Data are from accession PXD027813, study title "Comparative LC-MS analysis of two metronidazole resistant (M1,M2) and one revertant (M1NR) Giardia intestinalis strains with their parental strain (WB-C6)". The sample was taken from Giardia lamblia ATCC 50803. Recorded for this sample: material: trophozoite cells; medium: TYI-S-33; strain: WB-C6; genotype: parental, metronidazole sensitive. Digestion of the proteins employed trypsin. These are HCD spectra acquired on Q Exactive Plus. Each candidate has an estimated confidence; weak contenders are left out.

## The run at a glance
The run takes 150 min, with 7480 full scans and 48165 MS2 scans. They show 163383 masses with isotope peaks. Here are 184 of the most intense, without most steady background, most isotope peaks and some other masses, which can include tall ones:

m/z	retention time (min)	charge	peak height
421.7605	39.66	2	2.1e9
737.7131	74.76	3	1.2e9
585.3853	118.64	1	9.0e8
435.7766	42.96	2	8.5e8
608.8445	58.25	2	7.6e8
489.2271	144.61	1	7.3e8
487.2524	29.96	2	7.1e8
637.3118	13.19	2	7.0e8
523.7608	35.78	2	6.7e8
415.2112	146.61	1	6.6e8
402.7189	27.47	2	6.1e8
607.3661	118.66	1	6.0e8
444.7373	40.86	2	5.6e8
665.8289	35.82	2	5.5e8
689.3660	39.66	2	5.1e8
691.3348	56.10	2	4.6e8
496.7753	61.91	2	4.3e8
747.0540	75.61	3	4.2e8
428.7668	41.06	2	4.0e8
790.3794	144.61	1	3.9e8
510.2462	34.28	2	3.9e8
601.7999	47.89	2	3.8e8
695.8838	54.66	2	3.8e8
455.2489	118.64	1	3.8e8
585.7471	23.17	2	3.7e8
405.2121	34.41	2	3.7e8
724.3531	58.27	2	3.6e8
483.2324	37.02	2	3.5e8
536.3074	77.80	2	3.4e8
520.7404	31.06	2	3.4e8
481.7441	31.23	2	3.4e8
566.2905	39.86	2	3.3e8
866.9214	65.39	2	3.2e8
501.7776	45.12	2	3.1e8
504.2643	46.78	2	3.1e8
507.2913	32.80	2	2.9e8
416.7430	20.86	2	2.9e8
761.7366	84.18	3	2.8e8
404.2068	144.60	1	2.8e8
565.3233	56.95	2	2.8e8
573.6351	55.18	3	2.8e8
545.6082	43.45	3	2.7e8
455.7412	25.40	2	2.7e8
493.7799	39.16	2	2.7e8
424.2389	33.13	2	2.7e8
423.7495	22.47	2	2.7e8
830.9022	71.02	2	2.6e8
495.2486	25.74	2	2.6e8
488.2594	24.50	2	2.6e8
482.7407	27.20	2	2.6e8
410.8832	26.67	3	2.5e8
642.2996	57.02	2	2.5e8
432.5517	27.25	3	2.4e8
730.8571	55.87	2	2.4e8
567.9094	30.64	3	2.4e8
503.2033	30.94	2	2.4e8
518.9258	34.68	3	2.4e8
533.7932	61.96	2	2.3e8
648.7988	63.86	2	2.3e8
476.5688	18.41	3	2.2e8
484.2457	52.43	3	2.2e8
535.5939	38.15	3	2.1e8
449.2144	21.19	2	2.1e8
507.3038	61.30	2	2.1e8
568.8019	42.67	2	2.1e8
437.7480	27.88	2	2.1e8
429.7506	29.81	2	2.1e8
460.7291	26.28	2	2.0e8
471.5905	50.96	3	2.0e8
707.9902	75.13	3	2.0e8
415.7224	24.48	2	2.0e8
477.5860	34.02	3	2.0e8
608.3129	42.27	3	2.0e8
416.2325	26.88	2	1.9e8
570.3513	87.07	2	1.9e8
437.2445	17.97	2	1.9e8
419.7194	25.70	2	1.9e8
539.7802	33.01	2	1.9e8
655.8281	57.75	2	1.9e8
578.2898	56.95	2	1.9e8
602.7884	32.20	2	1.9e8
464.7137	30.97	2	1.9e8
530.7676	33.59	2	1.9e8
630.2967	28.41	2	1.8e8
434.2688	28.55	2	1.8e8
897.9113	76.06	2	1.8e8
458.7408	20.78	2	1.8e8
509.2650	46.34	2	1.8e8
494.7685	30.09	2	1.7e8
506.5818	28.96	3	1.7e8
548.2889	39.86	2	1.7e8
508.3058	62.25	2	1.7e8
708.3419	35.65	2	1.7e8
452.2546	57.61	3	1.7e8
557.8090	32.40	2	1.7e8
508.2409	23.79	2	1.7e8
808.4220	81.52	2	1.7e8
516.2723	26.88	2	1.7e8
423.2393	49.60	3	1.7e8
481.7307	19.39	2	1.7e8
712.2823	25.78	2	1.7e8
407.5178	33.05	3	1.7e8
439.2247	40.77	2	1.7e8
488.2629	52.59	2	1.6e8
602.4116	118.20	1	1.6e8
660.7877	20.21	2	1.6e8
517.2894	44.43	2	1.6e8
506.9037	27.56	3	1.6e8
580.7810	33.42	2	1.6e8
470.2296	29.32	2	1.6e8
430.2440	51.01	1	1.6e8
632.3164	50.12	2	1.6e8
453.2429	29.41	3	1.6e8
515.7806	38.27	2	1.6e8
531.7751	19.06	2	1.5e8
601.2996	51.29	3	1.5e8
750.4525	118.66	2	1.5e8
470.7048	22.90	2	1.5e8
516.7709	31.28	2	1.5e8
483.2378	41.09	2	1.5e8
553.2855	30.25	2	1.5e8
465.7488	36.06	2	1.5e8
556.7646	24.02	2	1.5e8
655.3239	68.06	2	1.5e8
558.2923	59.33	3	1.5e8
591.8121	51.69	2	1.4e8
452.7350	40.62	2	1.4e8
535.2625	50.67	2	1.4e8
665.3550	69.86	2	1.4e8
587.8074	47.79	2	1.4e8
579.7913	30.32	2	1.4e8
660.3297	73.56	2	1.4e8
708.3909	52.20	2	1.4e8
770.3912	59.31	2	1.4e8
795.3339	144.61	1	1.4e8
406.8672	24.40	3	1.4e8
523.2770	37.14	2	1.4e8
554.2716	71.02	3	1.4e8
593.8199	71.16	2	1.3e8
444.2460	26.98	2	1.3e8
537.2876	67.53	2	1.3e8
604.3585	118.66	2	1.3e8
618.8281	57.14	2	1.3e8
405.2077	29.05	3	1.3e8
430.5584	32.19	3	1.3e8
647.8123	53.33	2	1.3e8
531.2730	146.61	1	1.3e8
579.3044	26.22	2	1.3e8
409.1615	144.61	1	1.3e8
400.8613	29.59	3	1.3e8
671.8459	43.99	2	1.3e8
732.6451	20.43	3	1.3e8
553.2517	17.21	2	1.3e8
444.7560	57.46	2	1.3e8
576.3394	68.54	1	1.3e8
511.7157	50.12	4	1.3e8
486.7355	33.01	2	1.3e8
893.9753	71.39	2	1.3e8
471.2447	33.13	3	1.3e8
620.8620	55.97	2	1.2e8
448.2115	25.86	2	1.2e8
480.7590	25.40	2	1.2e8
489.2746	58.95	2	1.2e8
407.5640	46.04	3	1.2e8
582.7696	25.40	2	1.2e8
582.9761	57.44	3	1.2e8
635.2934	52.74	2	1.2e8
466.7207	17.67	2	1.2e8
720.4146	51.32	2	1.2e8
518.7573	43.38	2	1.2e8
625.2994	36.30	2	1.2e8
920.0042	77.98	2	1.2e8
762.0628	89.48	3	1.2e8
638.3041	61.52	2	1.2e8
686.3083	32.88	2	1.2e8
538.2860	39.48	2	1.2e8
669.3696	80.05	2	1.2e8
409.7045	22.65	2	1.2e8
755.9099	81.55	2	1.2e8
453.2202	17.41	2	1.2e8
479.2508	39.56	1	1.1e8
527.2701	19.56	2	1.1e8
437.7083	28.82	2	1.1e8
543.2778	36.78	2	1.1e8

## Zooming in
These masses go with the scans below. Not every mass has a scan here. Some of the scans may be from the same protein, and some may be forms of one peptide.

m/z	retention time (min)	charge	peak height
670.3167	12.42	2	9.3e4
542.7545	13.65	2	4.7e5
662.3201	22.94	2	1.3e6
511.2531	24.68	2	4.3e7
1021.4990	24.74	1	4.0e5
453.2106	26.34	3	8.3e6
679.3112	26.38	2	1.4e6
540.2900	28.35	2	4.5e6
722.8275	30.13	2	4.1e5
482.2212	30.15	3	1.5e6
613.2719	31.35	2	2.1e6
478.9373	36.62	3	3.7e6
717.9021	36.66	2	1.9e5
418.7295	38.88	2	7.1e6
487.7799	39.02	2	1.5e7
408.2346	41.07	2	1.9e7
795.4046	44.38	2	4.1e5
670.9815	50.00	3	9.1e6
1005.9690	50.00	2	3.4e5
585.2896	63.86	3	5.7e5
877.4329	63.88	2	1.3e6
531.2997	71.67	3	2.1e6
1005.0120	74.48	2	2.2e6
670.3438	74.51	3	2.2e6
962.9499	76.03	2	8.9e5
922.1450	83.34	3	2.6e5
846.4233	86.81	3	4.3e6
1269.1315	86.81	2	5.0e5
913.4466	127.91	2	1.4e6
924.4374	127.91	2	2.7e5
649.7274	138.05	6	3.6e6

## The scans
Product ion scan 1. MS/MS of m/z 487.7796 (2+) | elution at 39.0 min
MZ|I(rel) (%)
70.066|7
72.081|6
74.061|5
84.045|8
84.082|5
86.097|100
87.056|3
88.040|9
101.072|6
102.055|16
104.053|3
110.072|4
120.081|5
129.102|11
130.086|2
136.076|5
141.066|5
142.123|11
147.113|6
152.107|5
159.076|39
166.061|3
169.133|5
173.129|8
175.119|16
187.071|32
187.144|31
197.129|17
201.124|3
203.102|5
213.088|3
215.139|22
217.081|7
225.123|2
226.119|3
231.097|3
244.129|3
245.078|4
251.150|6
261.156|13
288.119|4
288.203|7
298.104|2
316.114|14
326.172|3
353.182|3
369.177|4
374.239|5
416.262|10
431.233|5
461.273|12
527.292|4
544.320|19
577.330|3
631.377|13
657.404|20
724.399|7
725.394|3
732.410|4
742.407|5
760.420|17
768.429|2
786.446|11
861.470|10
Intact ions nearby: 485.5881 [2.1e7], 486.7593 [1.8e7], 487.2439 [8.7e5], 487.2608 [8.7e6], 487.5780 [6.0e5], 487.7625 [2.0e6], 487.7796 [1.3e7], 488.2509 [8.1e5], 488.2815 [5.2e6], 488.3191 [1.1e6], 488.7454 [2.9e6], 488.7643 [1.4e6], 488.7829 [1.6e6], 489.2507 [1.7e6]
Annotated peaks:
immonium T: 74.061
immonium E-H2O: 84.045
immonium K-NH3: 84.082
immonium L/I: 86.097
immonium N: 87.056
immonium E: 102.055
y1-H2O: 129.102
y1-NH3: 130.086
y1: 147.113
internal-EG-CO: 159.076
internal-IS-CO: 173.129
internal-EG: 187.071
a2: 187.144
b2-H2O: 197.129
internal-IS: 201.124
internal-TE-CO: 203.102
internal-TE-H2O: 213.088
b2: 215.139
internal-TE: 231.097
y2-NH3: 244.129
y2: 261.156
internal-TEG: 288.119
b3-H2O: 326.172
y3: 374.239
y8++: 431.233
y4: 461.273
y6: 631.377
y7-H2O: 742.407
y7: 760.420
y8: 861.470
Sequences that fit:
#1 LTEGISINK 0.99
From: Kinesin-3 (GL50803_00102101, A8B4Z7)

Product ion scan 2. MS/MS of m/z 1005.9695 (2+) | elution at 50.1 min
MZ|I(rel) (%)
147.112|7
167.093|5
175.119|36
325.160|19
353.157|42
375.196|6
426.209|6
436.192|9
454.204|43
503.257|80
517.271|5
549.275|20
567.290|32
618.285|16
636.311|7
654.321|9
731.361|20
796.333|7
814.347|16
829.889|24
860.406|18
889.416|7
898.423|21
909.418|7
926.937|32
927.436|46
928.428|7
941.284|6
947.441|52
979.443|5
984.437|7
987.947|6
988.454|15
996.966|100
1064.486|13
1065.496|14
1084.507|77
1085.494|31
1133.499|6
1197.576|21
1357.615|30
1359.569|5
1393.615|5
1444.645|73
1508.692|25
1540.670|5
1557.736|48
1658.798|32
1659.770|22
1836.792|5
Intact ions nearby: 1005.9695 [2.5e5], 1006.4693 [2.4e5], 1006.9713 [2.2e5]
Annotated peaks:
y1: 175.119
a4: 325.160
b4: 353.157
y3: 375.196
a5: 426.209
b5-H2O: 436.192
b5: 454.204
y4: 503.257
b6-H2O: 549.275
b6: 567.290
y5: 618.285
b7-H2O: 636.311
b7: 654.321
y6: 731.361
b8-H2O: 796.333
b8: 814.347
y14++: 829.889
y7: 860.406
y15-H2O++: 889.416
y15++: 898.423
b9-H2O: 909.418
y16++: 926.937
b9: 927.436
y8: 947.441
precursor-H2O++: 996.966
b10: 1064.486
b10 isotope: 1065.496
y9: 1084.507
b11-H2O: 1133.499
y10: 1197.576
y11: 1357.615
y12: 1444.645
b14: 1508.692
y13: 1557.736
y14: 1658.798
b17: 1836.792
Sequences that fit:
#1 SAGHTLSC[+57.0215]IHSELDQAER 0.50
#2 SAGHTISC[+57.0215]IHSELDQAER 0.50
I/L variants: identical fragment masses.
From: RNA helicase (GL50803_0010255, A8B6X3)

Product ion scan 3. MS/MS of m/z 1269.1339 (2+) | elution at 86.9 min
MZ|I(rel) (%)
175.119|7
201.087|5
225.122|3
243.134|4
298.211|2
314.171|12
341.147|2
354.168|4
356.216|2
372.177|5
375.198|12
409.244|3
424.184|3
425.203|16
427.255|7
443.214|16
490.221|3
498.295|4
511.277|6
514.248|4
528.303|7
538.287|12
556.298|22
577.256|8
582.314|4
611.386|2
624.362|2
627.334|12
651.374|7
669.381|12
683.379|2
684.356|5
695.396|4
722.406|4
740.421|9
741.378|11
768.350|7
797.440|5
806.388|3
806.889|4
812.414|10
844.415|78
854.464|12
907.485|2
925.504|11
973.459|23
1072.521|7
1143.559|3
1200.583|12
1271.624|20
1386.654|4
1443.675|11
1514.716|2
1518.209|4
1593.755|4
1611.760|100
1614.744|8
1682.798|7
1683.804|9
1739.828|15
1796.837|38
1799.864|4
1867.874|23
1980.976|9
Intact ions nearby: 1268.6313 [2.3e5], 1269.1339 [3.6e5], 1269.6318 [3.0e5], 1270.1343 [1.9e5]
Annotated peaks:
y1: 175.119
internal-EA: 201.087
b2-H2O: 225.122
b2: 243.134
internal-ALL: 298.211
internal-LEA: 314.171
internal-PAGD: 341.147
b3-H2O: 354.168
b3: 372.177
y3: 375.198
b4-H2O: 425.203
internal-LEAL: 427.255
b4: 443.214
y4: 490.221
a5: 528.303
b5-H2O: 538.287
b5: 556.298
y5: 577.256
b6-H2O: 651.374
b6: 669.381
b7-H2O: 722.406
b7: 740.421
b8: 797.440
y17++: 806.388
y17++ isotope: 806.889
y8: 844.415
b9: 854.464
b10-H2O: 907.485
b10: 925.504
y9: 973.459
y10: 1072.521
y11: 1143.559
y12: 1200.583
y13: 1271.624
y14: 1386.654
y15: 1443.675
y16: 1514.716
y17-H2O: 1593.755
y17: 1611.760
y18: 1682.798
y18 isotope: 1683.804
y19: 1739.828
y20: 1796.837
y21: 1867.874
y22: 1980.976
Sequences that fit:
#1 ELEALLAGGAPAGDAGAVEPGLSDAER as its M+1 isotope 0.99
From: a variant or close relative of Kinesin-3 (GL50803_00102101, A8B4Z7)

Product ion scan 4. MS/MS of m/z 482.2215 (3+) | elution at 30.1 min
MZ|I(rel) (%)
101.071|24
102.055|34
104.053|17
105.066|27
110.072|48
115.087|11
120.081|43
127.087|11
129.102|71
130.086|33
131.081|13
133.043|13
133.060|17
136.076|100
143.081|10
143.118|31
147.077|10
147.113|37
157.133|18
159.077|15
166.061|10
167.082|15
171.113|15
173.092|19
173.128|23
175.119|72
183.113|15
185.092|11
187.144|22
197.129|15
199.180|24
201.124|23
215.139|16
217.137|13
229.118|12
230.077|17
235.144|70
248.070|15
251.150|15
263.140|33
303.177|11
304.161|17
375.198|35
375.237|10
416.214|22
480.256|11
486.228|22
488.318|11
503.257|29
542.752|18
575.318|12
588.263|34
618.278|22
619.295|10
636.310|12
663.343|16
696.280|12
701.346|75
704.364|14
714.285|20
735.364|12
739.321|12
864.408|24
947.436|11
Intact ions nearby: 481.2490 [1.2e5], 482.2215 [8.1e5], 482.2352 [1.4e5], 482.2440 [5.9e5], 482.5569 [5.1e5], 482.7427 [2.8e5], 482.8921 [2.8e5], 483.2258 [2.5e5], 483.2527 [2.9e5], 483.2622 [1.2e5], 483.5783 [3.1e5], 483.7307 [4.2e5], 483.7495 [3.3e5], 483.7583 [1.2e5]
Annotated peaks:
immonium Q: 101.071
immonium E: 102.055
immonium H: 110.072
immonium C(cam): 133.043
y1: 175.119
b2: 248.070
y2: 304.161
y3: 375.198
y4-NH3: 486.228
y4: 503.257
y9++: 542.752
y5: 618.278
b6-H2O: 696.280
b6: 714.285
y8: 947.436
Sequences that fit:
#1 SC[+57.0215]IHSELDQAER 0.99
From: RNA helicase (GL50803_0010255, A8B6X3)

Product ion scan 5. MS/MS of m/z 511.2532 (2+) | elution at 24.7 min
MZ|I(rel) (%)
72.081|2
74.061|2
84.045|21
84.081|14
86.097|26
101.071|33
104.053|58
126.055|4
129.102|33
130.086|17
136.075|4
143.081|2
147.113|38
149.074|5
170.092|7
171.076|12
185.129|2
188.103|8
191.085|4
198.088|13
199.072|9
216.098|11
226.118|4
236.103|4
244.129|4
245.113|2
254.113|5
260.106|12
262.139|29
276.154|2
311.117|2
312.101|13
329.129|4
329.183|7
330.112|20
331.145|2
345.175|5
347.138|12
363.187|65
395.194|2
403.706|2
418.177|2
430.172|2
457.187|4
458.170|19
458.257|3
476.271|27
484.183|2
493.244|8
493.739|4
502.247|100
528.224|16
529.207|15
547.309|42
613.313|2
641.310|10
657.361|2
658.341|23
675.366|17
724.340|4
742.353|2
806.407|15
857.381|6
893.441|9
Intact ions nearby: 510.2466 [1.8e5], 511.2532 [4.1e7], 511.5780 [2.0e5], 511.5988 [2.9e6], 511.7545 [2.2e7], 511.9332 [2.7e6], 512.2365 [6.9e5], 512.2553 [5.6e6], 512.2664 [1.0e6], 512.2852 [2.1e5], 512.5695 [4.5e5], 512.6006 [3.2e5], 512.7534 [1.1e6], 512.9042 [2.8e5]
Annotated peaks:
immonium T: 74.061
immonium Q-NH3: 84.045
immonium K-NH3: 84.081
immonium L/I: 86.097
a1: 101.071
immonium M: 104.053
y1-H2O: 129.102
y1-NH3: 130.086
y1: 147.113
internal-AI: 185.129
a2: 188.103
b2-H2O: 198.088
b2-NH3: 199.072
b2: 216.098
y2-H2O: 244.129
y2-NH3: 245.113
internal-MQ: 260.106
y2: 262.139
b3-H2O: 329.129
y6-H2O++: 329.183
b3-NH3: 330.112
internal-MQA: 331.145
y3-H2O: 345.175
b3: 347.138
y3: 363.187
y7-NH3++: 395.194
y7++: 403.706
internal-SMQA: 418.177
b4-H2O: 457.187
b4-NH3: 458.170
y4-H2O: 458.257
y4: 476.271
precursor-H2O++: 502.247
b5-H2O: 528.224
b5-NH3: 529.207
y5: 547.309
b6-H2O: 641.310
y6-H2O: 657.361
y6-NH3: 658.341
y6: 675.366
b7-H2O: 742.353
y7: 806.407
b8-H2O: 857.381
y8: 893.441
Sequences that fit:
#1 QSMQAITDK 0.99
From: RNA helicase (GL50803_0010255, A8B6X3)

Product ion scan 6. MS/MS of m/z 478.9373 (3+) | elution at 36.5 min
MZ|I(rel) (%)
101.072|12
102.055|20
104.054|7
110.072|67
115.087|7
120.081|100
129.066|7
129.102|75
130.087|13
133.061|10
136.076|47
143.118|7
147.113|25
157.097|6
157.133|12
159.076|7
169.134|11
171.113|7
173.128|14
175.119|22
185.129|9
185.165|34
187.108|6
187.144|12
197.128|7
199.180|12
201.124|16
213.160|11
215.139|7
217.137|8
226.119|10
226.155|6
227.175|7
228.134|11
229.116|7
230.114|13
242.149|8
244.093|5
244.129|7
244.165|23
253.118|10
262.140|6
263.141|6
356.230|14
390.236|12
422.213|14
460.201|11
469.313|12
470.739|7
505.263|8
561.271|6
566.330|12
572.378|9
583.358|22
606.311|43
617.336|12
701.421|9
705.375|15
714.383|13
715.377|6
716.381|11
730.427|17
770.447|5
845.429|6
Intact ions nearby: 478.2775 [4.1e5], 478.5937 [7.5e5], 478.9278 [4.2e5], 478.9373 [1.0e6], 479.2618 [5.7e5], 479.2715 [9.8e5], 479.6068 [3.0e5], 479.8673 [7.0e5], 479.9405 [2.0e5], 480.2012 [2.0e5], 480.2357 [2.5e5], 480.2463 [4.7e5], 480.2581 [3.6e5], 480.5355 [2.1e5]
Annotated peaks:
immonium F: 120.081
y1-H2O: 129.102
y1-NH3: 130.087
y1: 147.113
y3-NH3++: 187.108
b5-H2O++: 226.155
internal-GVA: 228.134
y2-H2O: 244.129
y2: 262.140
b4: 356.230
y3: 390.236
b5: 469.313
y4: 505.263
b6-NH3: 566.330
b6: 583.358
y5: 606.311
y6: 705.375
b7: 730.427
Sequences that fit:
#1 KGVAINFVTDKDK 0.99
From: RNA helicase (GL50803_0010255, A8B6X3)

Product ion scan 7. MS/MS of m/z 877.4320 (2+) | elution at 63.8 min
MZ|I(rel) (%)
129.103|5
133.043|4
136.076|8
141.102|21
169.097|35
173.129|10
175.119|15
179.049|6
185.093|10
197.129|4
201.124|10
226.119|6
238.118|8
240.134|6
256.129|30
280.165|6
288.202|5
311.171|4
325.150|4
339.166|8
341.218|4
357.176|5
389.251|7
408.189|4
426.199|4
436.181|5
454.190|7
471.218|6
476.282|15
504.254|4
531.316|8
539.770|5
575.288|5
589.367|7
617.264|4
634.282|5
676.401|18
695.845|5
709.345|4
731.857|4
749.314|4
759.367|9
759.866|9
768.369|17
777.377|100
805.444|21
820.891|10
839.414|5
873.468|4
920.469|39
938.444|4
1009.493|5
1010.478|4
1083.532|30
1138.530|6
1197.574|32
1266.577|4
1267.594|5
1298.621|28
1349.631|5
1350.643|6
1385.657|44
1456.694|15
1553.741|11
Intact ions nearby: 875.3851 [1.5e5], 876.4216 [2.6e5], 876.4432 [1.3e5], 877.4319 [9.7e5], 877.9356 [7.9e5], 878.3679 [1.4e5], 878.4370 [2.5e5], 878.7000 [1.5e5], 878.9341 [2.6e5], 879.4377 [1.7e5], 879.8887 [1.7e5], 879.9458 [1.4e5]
Annotated peaks:
immonium Y: 136.076
internal-PA-CO: 141.102
internal-PA: 169.097
a2: 173.129
y1: 175.119
internal-SP: 185.093
b2: 201.124
internal-SPA-H2O: 238.118
internal-SPA: 256.129
b3-H2O: 280.165
y2: 288.202
internal-PAST: 357.176
y3: 389.251
internal-PASTN: 471.218
y4: 476.282
y5: 589.367
internal-PASTNY: 634.282
y6: 676.401
y14-H2O++: 768.369
y14++: 777.377
y7: 805.444
y15++: 820.891
y8: 920.469
y9: 1083.532
y10: 1197.574
y11: 1298.621
y12: 1385.657
y13: 1456.694
y14: 1553.741
Sequences that fit:
#1 ISPASTNYDESLSTLR 0.99
From: Kinesin-3 (GL50803_00102101, A8B4Z7)

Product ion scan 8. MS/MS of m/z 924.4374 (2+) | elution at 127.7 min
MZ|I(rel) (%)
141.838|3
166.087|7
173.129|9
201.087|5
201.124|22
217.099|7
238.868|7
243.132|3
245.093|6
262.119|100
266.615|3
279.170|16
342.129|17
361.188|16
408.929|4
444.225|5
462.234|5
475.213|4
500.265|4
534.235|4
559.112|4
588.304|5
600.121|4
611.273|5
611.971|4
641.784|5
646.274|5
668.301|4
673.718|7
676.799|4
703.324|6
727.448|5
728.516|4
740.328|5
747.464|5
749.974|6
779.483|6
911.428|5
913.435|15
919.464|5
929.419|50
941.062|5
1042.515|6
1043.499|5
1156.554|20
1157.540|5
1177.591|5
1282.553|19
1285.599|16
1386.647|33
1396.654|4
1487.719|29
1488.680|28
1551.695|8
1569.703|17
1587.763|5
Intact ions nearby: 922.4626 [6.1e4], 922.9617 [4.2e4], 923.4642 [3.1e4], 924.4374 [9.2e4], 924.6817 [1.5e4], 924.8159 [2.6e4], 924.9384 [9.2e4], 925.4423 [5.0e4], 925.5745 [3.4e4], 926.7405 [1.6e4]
Annotated peaks:
y1: 166.087
internal-VT-CO: 173.129
internal-VT: 201.124
b2-NH3: 245.093
b2: 262.119
y2: 279.170
b3: 361.188
b4-H2O: 444.225
b4: 462.234
y6: 703.324
y8-H2O: 911.428
b8: 919.464
y8: 929.419
y9: 1042.515
y10: 1156.554
b11: 1282.553
y11: 1285.599
y12: 1386.647
b14-H2O: 1551.695
b14: 1569.703
Sequences that fit:
#1 FNVTTENLPEDLSSLF + a sodium ion in place of a proton (+21.982 Da) (site open) 0.90
From: RNA helicase (GL50803_0010255, A8B6X3)

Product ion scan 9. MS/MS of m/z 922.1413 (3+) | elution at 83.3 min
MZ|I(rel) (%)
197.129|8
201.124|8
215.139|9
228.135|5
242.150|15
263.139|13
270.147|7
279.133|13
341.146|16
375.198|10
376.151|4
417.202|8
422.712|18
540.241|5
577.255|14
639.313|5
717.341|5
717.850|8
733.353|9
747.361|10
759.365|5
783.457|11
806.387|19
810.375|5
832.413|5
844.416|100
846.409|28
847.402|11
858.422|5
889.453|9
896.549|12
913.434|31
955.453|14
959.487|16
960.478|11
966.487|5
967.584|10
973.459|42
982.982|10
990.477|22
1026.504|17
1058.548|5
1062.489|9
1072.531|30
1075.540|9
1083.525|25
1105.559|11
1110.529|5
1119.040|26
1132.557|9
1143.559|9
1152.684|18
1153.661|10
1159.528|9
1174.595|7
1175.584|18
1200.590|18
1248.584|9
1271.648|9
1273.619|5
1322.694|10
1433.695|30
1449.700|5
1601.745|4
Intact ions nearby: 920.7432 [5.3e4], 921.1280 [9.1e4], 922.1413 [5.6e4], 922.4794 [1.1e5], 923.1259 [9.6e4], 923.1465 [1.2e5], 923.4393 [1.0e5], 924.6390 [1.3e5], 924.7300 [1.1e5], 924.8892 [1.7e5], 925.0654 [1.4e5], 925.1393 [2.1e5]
Annotated peaks:
internal-GAV: 228.135
internal-LAG: 242.150
internal-PAGD: 341.146
y3: 375.198
y8++: 422.712
y5: 577.255
y7: 747.361
b7: 783.457
y17++: 806.387
y8: 844.416
b8: 896.549
y9-H2O: 955.453
b9: 967.584
y9: 973.459
y10: 1072.531
y11: 1143.559
y12: 1200.590
Sequences that fit:
#1 VKELEALLAGGAPAGDAGAVEPGLSDAER as its M+1 isotope 0.90
From: a variant or close relative of Kinesin-3 (GL50803_00102101, A8B4Z7)

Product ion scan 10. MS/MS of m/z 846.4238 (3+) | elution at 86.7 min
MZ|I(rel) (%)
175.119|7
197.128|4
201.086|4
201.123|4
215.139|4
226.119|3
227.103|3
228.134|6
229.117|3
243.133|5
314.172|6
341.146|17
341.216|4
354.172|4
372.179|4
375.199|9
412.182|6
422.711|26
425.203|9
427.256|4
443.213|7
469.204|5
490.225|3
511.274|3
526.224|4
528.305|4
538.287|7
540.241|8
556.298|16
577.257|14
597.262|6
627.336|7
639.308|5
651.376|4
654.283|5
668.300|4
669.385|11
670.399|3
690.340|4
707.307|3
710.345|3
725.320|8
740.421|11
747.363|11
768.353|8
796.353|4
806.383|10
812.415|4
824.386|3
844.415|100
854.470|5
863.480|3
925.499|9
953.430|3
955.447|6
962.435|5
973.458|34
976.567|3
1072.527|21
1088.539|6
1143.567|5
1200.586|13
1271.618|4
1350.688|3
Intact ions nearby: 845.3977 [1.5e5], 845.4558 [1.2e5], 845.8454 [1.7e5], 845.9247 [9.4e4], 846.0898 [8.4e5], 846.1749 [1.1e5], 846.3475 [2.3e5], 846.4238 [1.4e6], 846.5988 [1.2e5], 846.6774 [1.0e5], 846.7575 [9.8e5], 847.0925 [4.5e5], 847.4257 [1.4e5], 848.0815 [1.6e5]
Annotated peaks:
y1: 175.119
internal-EA: 201.086
internal-LS: 201.123
a2: 215.139
internal-GAP: 226.119
internal-EP: 227.103
internal-GAV: 228.134
internal-VE: 229.117
b2: 243.133
internal-LEA: 314.172
internal-PAGD: 341.146
b3: 372.179
y3: 375.199
internal-PAGDA: 412.182
y8++: 422.711
b4-H2O: 425.203
internal-LEAL: 427.256
b4: 443.213
internal-PAGDAG: 469.204
y4: 490.225
a5: 528.305
b5-H2O: 538.287
b5: 556.298
y5: 577.257
b6-H2O: 651.376
b6: 669.385
y6: 690.340
b7: 740.421
y7: 747.363
y17++: 806.383
y8: 844.415
b10: 925.499
y9-H2O: 955.447
y9: 973.458
y10: 1072.527
y11: 1143.567
y12: 1200.586
y13: 1271.618
Sequences that fit:
#1 ELEALLAGGAPAGDAGAVEPGLSDAER as its M+1 isotope 0.99
From: a variant or close relative of Kinesin-3 (GL50803_00102101, A8B4Z7)

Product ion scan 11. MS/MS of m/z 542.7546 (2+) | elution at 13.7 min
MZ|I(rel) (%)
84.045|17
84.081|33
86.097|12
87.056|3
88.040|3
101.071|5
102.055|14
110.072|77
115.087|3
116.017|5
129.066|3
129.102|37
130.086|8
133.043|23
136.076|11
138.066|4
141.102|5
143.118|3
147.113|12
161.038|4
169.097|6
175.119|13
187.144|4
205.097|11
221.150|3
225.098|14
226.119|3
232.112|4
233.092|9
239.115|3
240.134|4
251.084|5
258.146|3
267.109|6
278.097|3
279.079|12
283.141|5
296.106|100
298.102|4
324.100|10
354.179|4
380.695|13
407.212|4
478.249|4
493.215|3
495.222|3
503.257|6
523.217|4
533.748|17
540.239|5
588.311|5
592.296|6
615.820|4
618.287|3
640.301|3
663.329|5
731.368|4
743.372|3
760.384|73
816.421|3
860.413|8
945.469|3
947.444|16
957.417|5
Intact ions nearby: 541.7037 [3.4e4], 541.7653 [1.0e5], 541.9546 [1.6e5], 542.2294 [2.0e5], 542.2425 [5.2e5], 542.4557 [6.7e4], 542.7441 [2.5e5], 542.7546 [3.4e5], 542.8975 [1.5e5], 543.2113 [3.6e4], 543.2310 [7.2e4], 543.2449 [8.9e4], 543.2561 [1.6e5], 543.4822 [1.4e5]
Against scan 4, the neutral mass is about 360.15 Da lighter. The peaks in common include that scan's y1, y4, y5 and y8.
Annotated peaks:
immonium E-H2O: 84.045
immonium L/I: 86.097
immonium D: 88.040
immonium Q: 101.071
immonium E: 102.055
immonium H: 110.072
y1: 175.119
b2: 225.098
y4: 503.257
precursor-H2O++: 533.748
y5: 618.287
y6: 731.368
y7: 860.413
y8: 947.444
Sequences that fit:
#1 HSELDQAER 0.95
From: RNA helicase (GL50803_0010255, A8B6X3)

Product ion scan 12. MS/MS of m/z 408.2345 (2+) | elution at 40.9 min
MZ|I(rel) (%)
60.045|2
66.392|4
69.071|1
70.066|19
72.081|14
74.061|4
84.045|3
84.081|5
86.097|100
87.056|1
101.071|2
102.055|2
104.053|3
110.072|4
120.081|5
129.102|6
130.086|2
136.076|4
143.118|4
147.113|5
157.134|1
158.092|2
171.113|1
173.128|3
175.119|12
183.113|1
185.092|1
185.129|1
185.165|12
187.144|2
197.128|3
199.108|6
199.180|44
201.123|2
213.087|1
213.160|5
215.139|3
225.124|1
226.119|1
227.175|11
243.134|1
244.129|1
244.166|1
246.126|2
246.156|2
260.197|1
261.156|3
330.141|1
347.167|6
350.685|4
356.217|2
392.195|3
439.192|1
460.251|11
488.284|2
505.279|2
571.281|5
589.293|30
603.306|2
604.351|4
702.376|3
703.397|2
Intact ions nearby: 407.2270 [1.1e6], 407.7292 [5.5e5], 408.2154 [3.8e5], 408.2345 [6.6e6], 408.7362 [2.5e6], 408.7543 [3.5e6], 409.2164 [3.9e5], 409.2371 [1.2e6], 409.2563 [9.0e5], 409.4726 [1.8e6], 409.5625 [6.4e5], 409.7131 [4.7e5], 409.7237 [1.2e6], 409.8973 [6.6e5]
Annotated peaks:
immonium E-H2O: 84.045
immonium L/I: 86.097
immonium E: 102.055
internal-LG-CO: 143.118
y1-NH3: 158.092
internal-LG: 171.113
y1: 175.119
a2: 199.180
internal-IE-CO: 215.139
internal-IE-H2O: 225.124
b2: 227.175
internal-IE: 243.134
y3-NH3: 330.141
y3: 347.167
b3: 356.217
y4: 460.251
y5-H2O: 571.281
y5: 589.293
y6: 702.376
Sequences that fit:
#1 LIELGDR 0.95
From: Kinesin-3 (GL50803_00102101, A8B4Z7)

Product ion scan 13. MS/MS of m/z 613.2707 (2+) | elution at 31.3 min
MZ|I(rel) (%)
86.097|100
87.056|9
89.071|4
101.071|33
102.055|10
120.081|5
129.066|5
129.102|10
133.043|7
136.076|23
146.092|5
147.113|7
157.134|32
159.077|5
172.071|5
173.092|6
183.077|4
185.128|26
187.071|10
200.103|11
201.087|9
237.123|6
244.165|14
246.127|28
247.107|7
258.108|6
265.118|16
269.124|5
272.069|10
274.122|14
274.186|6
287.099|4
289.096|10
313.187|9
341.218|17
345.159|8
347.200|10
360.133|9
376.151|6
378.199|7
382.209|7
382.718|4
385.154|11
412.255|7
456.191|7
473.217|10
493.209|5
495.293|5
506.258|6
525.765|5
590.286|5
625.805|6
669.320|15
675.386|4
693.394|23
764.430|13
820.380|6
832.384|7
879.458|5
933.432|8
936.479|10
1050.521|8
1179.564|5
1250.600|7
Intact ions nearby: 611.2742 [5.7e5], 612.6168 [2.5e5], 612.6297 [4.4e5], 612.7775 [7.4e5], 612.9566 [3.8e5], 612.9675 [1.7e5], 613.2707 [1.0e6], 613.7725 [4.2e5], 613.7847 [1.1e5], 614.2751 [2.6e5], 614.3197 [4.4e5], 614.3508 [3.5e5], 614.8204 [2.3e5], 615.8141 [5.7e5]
Annotated peaks:
immonium Q: 101.071
a1: 102.055
y1-H2O: 129.102
immonium Y: 136.076
y1: 147.113
a2: 265.118
b3-H2O: 376.151
y4: 378.199
y5: 506.258
y6: 669.320
y7: 832.384
y8: 933.432
Sequences that fit:
#1 EYTYYQSSGK 0.90
From: a variant or close relative of Kinesin-3 (GL50803_00102101, A8B4Z7)

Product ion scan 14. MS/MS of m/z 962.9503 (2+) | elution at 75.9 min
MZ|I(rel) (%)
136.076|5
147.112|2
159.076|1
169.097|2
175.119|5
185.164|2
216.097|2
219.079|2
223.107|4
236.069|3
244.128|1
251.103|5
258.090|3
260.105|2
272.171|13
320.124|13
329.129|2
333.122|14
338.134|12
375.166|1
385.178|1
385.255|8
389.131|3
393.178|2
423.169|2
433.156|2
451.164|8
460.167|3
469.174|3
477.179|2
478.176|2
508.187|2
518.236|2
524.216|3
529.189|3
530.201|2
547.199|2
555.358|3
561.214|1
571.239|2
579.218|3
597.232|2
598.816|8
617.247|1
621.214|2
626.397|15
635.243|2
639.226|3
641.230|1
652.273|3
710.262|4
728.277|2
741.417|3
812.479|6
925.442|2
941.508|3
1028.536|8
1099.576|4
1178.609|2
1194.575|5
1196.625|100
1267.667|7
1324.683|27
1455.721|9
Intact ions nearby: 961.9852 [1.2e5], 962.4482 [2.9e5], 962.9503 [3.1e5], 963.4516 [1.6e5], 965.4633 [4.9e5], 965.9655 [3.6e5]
Annotated peaks:
immonium Y: 136.076
internal-AS: 159.076
internal-AP: 169.097
y1: 175.119
internal-SM: 219.079
a2: 223.107
b2: 251.103
internal-MGA: 260.105
y2: 272.171
b3-H2O: 320.124
b3: 338.134
y3: 385.255
b4-H2O: 451.164
b4: 469.174
y5: 555.358
internal-PASEAD: 571.239
y12++: 598.816
y6: 626.397
b6-H2O: 639.226
b7-H2O: 710.262
b7: 728.277
y7: 741.417
y9: 941.508
y10: 1028.536
y11: 1099.576
y12-H2O: 1178.609
y12: 1196.625
y13: 1267.667
y14: 1324.683
y15: 1455.721
Sequences that fit:
#1 SYSMMGAPASEADAGIIPR as its M+1 isotope 0.99
From: Kinesin-3 (GL50803_00102101, A8B4Z7)

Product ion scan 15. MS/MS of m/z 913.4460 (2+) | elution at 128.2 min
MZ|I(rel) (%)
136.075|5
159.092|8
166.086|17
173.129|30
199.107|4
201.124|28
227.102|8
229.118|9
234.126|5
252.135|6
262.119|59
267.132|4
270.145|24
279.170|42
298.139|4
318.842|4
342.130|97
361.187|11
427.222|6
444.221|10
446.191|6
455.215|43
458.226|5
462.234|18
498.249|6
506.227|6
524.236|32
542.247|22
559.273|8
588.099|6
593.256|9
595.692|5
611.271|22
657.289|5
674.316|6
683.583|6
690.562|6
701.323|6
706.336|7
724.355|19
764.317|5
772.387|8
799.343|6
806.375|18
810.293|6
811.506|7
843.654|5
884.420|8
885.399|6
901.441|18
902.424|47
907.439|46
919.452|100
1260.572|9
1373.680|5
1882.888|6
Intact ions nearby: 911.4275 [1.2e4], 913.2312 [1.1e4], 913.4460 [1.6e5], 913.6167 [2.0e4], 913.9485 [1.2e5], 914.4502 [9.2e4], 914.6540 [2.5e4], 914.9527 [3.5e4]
Against scan 8, this peptide measures about 21.98 Da lighter. Shared peaks include that scan's b2, b3, b4, b8, y1 and y2. Moved by the same mass: that scan's b11 to 1260.572, y8 to 907.439.
Annotated peaks:
y1: 166.086
internal-VT-CO: 173.129
internal-PE-CO: 199.107
internal-VT: 201.124
internal-PE: 227.102
internal-DL: 229.118
a2: 234.126
b2: 262.119
y2: 279.170
internal-PED: 342.130
b3: 361.187
b4-H2O: 444.221
internal-LPED: 455.215
internal-TENL: 458.226
b4: 462.234
internal-PEDLS: 542.247
b6-H2O: 674.316
b8-H2O: 901.441
b8-NH3: 902.424
y8: 907.439
b8: 919.452
b11: 1260.572
Sequences that fit:
#1 FNVTTENLPEDLSSLF 0.99
From: RNA helicase (GL50803_0010255, A8B6X3)

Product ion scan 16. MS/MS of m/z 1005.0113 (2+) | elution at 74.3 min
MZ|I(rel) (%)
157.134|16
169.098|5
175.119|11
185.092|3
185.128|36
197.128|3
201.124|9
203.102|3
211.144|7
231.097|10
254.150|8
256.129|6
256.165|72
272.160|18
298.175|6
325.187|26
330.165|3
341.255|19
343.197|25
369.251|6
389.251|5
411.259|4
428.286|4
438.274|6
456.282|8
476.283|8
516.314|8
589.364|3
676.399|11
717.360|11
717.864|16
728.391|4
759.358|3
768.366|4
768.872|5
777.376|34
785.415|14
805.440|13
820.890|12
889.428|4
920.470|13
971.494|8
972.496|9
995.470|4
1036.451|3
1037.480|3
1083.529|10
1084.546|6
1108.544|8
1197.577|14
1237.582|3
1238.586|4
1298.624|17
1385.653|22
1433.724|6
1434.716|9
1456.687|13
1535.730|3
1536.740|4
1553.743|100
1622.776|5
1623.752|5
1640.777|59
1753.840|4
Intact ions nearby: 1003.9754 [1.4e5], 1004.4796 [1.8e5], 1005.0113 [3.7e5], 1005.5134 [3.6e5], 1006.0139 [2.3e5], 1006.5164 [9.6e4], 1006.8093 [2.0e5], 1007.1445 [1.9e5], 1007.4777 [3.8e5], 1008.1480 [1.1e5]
Against scan 7, the neutral mass is about 255.16 Da heavier. Recurring here: that scan's y9, y10, y11, y12, y13, y14, y14++ and y15++. Moved by the same mass: that scan's b2 to 456.282 (b5 here).
Annotated peaks:
a2: 157.134
internal-PA: 169.098
y1: 175.119
internal-SP: 185.092
b2: 185.128
internal-IS: 201.124
internal-AIS-H2O: 254.150
internal-SPA: 256.129
b3: 256.165
internal-AIS: 272.160
internal-ISP: 298.175
internal-ESL: 330.165
a4: 341.255
internal-AAIS: 343.197
b4: 369.251
y3: 389.251
a5: 428.286
b5-H2O: 438.274
b5: 456.282
y4: 476.283
y5: 589.364
y6: 676.399
y14-H2O++: 768.366
y14-H2O++ isotope: 768.872
y14++: 777.376
y7: 805.440
y15++: 820.890
y8: 920.470
y9: 1083.529
y10: 1197.577
y11: 1298.624
y12: 1385.653
y13: 1456.687
y14-H2O: 1535.730
y14-H2O isotope: 1536.740
y14: 1553.743
y15-H2O: 1622.776
y15-NH3: 1623.752
y15: 1640.777
Sequences that fit:
#1 IAAISPASTNYDESLSTLR 0.99
From: Kinesin-3 (GL50803_00102101, A8B4Z7)

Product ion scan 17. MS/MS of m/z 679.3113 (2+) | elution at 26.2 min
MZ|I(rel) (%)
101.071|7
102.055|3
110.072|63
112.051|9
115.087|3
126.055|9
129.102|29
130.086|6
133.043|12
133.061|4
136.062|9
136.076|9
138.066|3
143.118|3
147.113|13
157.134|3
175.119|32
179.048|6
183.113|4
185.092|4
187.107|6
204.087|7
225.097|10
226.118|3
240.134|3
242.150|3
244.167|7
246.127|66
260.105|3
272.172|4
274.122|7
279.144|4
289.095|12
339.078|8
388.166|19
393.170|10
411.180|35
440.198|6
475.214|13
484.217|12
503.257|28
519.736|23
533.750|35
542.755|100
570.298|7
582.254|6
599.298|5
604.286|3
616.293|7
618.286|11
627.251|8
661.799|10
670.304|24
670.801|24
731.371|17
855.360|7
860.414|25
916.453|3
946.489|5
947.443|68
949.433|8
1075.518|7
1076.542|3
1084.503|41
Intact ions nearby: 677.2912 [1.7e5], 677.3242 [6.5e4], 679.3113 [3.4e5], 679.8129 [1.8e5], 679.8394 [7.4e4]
Relative to scan 4, this peptide measures about 87.03 Da lighter. The peaks in common include scan 4's y1, y4, y5, y8 and y9++. Shifted by that mass: scan 4's b6 to 627.251 (b5 here).
Annotated peaks:
immonium Q: 101.071
immonium E: 102.055
immonium H: 110.072
a1: 133.043
y1: 175.119
internal-HS: 225.097
a2: 246.127
b2: 274.122
b3-H2O: 393.170
b3: 411.180
y4: 503.257
y9-H2O++: 533.750
y9++: 542.755
y10++: 599.298
y5: 618.286
b5: 627.251
precursor-H2O++: 670.304
precursor-NH3++: 670.801
y6: 731.371
b7: 855.360
y7: 860.414
y8: 947.443
y9: 1084.503
Sequences that fit:
#1 C[+57.0215]IHSELDQAER 0.99
From: RNA helicase (GL50803_0010255, A8B6X3)

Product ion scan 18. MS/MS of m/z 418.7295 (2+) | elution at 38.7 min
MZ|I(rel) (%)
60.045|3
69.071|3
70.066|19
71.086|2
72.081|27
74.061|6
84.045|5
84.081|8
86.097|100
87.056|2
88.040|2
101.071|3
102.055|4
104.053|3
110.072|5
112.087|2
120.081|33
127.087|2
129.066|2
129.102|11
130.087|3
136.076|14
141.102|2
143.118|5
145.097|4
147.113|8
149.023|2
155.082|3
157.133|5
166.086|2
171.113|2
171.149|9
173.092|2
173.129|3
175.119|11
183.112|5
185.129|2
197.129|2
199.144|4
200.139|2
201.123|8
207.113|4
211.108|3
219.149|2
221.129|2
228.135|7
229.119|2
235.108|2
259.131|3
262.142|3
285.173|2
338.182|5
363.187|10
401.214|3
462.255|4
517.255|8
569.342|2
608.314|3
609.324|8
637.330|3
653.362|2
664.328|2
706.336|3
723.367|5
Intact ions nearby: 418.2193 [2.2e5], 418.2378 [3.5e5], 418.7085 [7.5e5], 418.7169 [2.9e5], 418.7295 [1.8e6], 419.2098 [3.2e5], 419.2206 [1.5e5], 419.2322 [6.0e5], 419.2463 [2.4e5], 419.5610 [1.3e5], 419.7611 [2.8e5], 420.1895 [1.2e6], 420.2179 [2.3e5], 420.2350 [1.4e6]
Annotated peaks:
immonium V: 72.081
immonium T: 74.061
immonium K-NH3: 84.081
immonium L/I: 86.097
immonium N: 87.056
immonium D: 88.040
immonium F: 120.081
y1-H2O: 129.102
y1-NH3: 130.087
y1: 147.113
internal-VT-CO: 173.129
internal-VT-H2O: 183.112
a2: 200.139
internal-VT: 201.123
b2-NH3: 211.108
b2: 228.135
y2: 262.142
y3: 363.187
y4: 462.255
y5: 609.324
y6-NH3: 706.336
y6: 723.367
Sequences that fit:
#1 INFVTDK 0.99
From: RNA helicase (GL50803_0010255, A8B6X3)

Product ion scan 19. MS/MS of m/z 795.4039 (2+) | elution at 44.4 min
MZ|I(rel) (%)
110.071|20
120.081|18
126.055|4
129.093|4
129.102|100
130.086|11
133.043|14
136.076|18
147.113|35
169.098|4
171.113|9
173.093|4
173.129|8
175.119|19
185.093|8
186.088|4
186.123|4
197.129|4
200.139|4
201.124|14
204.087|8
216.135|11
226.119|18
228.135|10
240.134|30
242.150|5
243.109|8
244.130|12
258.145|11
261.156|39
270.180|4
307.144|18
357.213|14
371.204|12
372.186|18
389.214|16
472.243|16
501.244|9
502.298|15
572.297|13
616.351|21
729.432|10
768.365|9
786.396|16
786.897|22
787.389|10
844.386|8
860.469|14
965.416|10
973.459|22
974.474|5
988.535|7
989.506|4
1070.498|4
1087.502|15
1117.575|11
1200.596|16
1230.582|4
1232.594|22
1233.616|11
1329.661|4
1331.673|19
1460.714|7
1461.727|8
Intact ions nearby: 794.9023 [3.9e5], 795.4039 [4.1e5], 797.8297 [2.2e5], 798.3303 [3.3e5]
Annotated peaks:
y1-H2O: 129.102
y1-NH3: 130.086
immonium C(cam): 133.043
y1: 147.113
y2-H2O: 186.123
b2-H2O: 240.134
y3-NH3: 244.130
b2: 258.145
y3: 261.156
precursor-NH3++: 786.396
precursor-NH3++ isotope: 786.897
Sequences that fit:
#1 KEAARLC[+57.0215]VDMPGGGK as its M+1 isotope 0.65
#2 C[+57.0215]VERSDIVQLENK 0.10
More than one peptide fits the precursor and some of the fragments.
From: Kinesin-3 (GL50803_00102101, A8B4Z7), if the peptide is right

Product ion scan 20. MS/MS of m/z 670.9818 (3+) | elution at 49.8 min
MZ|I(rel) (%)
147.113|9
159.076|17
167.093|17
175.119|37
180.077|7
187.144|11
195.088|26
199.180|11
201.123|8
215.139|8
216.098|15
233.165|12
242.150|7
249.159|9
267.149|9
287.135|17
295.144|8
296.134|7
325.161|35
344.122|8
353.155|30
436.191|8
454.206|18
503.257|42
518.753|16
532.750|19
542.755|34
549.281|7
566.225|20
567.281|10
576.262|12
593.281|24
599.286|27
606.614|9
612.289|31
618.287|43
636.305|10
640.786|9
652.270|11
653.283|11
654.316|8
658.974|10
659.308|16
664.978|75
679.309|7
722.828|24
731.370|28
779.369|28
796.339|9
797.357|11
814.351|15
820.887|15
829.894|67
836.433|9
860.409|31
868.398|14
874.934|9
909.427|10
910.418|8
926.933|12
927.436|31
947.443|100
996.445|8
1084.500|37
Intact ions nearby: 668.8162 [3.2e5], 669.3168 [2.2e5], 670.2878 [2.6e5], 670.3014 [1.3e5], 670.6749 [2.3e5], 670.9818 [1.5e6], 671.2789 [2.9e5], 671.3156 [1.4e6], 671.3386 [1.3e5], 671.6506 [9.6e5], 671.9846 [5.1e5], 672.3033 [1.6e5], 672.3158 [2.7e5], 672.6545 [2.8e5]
Annotated peaks:
b2: 159.076
internal-GH-CO: 167.093
y1: 175.119
internal-TL-CO: 187.144
internal-GH: 195.088
internal-LS: 201.123
internal-TL: 215.139
b3: 216.098
y2-NH3: 287.135
internal-GHT: 296.134
a4: 325.161
b4: 353.155
b5-H2O: 436.191
b5: 454.206
y4: 503.257
b10++: 532.750
y9++: 542.755
b6-H2O: 549.281
b11++: 576.262
y15+++: 599.286
y5: 618.287
b7-H2O: 636.305
b12++: 640.786
b7: 654.316
precursor-H2O+++: 664.978
y11++: 679.309
y12++: 722.828
y6: 731.370
y13++: 779.369
b8-H2O: 796.339
b8: 814.351
y14-H2O++: 820.887
y14++: 829.894
y7: 860.409
b9-H2O: 909.427
y16++: 926.933
b9: 927.436
y8: 947.443
y9: 1084.500
Sequences that fit:
#1 SAGHTLSC[+57.0215]IHSELDQAER 0.50
#2 SAGHTISC[+57.0215]IHSELDQAER 0.50
I/L variants: identical fragment masses.
From: RNA helicase (GL50803_0010255, A8B6X3)

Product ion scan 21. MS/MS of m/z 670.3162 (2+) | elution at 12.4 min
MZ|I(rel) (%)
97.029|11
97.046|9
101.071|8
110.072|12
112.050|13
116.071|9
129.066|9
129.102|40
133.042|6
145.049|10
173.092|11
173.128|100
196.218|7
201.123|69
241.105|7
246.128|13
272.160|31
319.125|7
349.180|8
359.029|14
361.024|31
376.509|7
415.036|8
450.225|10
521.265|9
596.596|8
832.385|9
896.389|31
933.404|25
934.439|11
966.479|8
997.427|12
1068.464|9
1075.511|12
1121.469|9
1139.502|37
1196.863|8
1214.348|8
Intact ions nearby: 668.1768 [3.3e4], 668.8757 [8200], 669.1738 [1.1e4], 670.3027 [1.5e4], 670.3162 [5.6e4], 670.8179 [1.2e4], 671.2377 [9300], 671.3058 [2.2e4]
Annotated peaks:
internal-AT: 173.092
a2: 173.128
b2: 201.123
b3: 272.160
y3: 349.180
y4: 450.225
y5: 521.265
y8-CH4SO: 832.385
y8: 896.389
y9: 997.427
y10: 1068.464
y11-CH4SO: 1075.511
y11: 1139.502
Sequences that fit:
#1 TVAATNM[+15.9949]NATSSR 0.99
From: Kinesin-3 (GL50803_00102101, A8B4Z7)

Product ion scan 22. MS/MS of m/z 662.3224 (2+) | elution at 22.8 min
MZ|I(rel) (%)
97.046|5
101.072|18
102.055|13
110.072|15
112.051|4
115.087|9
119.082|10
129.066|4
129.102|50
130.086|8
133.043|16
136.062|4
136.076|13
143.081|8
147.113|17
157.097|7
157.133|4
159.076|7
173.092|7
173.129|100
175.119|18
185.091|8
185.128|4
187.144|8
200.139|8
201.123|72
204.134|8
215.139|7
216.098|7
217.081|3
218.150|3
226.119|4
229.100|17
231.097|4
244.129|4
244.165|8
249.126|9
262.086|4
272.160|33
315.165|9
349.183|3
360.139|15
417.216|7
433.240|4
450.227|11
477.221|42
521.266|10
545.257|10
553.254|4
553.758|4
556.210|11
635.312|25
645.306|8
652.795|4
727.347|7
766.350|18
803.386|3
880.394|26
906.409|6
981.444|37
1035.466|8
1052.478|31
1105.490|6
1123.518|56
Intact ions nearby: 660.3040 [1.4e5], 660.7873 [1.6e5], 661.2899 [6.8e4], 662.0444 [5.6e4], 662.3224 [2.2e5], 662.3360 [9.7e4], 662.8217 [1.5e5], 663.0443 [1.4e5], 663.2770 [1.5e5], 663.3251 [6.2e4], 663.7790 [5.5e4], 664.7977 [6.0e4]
Relative to scan 21, this peptide measures about 15.99 Da lighter. Recurring here: scan 21's b2, b3, y3, y4 and y5. Shifted by that mass: that scan's y8 to 880.394, y9 to 981.444, y10 to 1052.478, y11 to 1123.518.
Annotated peaks:
internal-AA-CO: 115.087
internal-AA: 143.081
internal-AT: 173.092
a2: 173.129
y1: 175.119
b2: 201.123
internal-TN: 216.098
internal-AAT-H2O: 226.119
internal-AAT: 244.129
a3: 244.165
b3: 272.160
y3: 349.183
y4: 450.227
y5: 521.266
y11-H2O++: 553.254
y11-H2O++ isotope: 553.758
y6: 635.312
y7: 766.350
y8: 880.394
y9: 981.444
y10: 1052.478
y11: 1123.518
Sequences that fit:
#1 TVAATNMNATSSR 0.99
From: Kinesin-3 (GL50803_00102101, A8B4Z7)

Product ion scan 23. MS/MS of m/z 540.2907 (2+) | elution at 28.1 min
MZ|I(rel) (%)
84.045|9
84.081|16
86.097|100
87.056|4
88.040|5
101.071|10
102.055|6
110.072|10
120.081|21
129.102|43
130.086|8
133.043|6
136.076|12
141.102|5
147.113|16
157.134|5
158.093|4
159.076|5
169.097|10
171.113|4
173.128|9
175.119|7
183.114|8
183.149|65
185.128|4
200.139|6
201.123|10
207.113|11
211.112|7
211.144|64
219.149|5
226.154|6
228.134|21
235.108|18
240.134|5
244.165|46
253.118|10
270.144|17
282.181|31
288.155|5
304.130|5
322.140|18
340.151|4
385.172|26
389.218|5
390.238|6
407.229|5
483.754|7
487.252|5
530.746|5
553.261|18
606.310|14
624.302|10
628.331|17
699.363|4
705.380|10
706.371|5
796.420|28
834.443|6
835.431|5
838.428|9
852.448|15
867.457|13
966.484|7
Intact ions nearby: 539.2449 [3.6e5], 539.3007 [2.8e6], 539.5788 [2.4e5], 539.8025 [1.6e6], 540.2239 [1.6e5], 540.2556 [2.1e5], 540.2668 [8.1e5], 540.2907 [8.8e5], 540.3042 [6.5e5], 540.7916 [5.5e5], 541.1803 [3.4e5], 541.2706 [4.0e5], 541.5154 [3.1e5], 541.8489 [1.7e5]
Against scan 18, this peptide measures about 243.12 Da heavier. Shared peaks include scan 18's b2 and y1. Shifted by that mass: scan 18's y3 to 606.310 (y5 here), y4 to 705.380 (y6 here), y5 to 852.448 (y7 here), y6 to 966.484 (y8 here).
Annotated peaks:
immonium K-NH3: 84.081
immonium L/I: 86.097
immonium N: 87.056
immonium D: 88.040
immonium F: 120.081
y1-H2O: 129.102
y1-NH3: 130.086
y1: 147.113
a2: 200.139
b2: 228.134
y3: 390.238
y8++: 483.754
y4-H2O: 487.252
y5: 606.310
y6: 705.380
y7-H2O: 834.443
y7: 852.448
y8: 966.484
Sequences that fit:
#1 INFVTDKDK 0.99
From: RNA helicase (GL50803_0010255, A8B6X3)

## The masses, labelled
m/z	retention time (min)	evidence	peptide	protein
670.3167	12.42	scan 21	TVAATNM[+15.9949]NATSSR	Kinesin-3 (A8B4Z7)
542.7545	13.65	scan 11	HSELDQAER	RNA helicase (A8B6X3)
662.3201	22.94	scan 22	TVAATNMNATSSR	Kinesin-3 (A8B4Z7)
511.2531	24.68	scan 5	QSMQAITDK	RNA helicase (A8B6X3)
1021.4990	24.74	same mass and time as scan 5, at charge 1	QSMQAITDK	RNA helicase (A8B6X3)
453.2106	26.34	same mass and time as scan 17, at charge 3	C[+57.0215]IHSELDQAER	RNA helicase (A8B6X3)
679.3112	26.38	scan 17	C[+57.0215]IHSELDQAER	RNA helicase (A8B6X3)
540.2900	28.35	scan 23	INFVTDKDK	RNA helicase (A8B6X3)
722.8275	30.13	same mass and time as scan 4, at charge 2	SC[+57.0215]IHSELDQAER	RNA helicase (A8B6X3)
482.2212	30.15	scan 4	SC[+57.0215]IHSELDQAER	RNA helicase (A8B6X3)
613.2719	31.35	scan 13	EYTYYQSSGK	a variant or close relative of Kinesin-3 (A8B4Z7)
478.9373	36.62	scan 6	KGVAINFVTDKDK	RNA helicase (A8B6X3)
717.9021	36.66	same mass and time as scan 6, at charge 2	KGVAINFVTDKDK	RNA helicase (A8B6X3)
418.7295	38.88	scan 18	INFVTDK	RNA helicase (A8B6X3)
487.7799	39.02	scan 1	LTEGISINK	Kinesin-3 (A8B4Z7)
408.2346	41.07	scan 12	LIELGDR	Kinesin-3 (A8B4Z7)
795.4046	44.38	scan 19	KEAARLC[+57.0215]VDMPGGGK as its M+1 isotope (uncertain)	Kinesin-3 (A8B4Z7), if the peptide is right
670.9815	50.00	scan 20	SAGHTLSC[+57.0215]IHSELDQAER (I or L uncertain)	RNA helicase (A8B6X3)
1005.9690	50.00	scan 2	SAGHTLSC[+57.0215]IHSELDQAER (I or L uncertain)	RNA helicase (A8B6X3)
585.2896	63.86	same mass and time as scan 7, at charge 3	ISPASTNYDESLSTLR	Kinesin-3 (A8B4Z7)
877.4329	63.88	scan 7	ISPASTNYDESLSTLR	Kinesin-3 (A8B4Z7)
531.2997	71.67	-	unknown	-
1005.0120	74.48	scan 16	IAAISPASTNYDESLSTLR	Kinesin-3 (A8B4Z7)
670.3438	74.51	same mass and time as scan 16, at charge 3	IAAISPASTNYDESLSTLR	Kinesin-3 (A8B4Z7)
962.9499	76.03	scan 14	SYSMMGAPASEADAGIIPR as its M+1 isotope	Kinesin-3 (A8B4Z7)
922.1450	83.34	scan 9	VKELEALLAGGAPAGDAGAVEPGLSDAER as its M+1 isotope	a variant or close relative of Kinesin-3 (A8B4Z7)
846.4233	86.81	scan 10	ELEALLAGGAPAGDAGAVEPGLSDAER as its M+1 isotope	a variant or close relative of Kinesin-3 (A8B4Z7)
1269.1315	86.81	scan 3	ELEALLAGGAPAGDAGAVEPGLSDAER as its M+1 isotope	a variant or close relative of Kinesin-3 (A8B4Z7)
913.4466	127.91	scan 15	FNVTTENLPEDLSSLF	RNA helicase (A8B6X3)
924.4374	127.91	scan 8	FNVTTENLPEDLSSLF + a sodium ion in place of a proton (+21.982 Da) (site open)	RNA helicase (A8B6X3)
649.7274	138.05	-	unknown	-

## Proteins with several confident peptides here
- Scans 1, 3, 7, 9, 10, 12, 13, 14, 16, 21 and 22: 9 peptides of Kinesin-3 (GL50803_00102101, A8B4Z7) or of its close relatives. Scan 19 may belong here too.
- Scans 2, 4, 5, 6, 8, 11, 15, 17, 18, 20 and 23: 9 peptides of RNA helicase (GL50803_0010255, A8B6X3). These scans cover residues 279-296 and 354-391 of its 391 residues.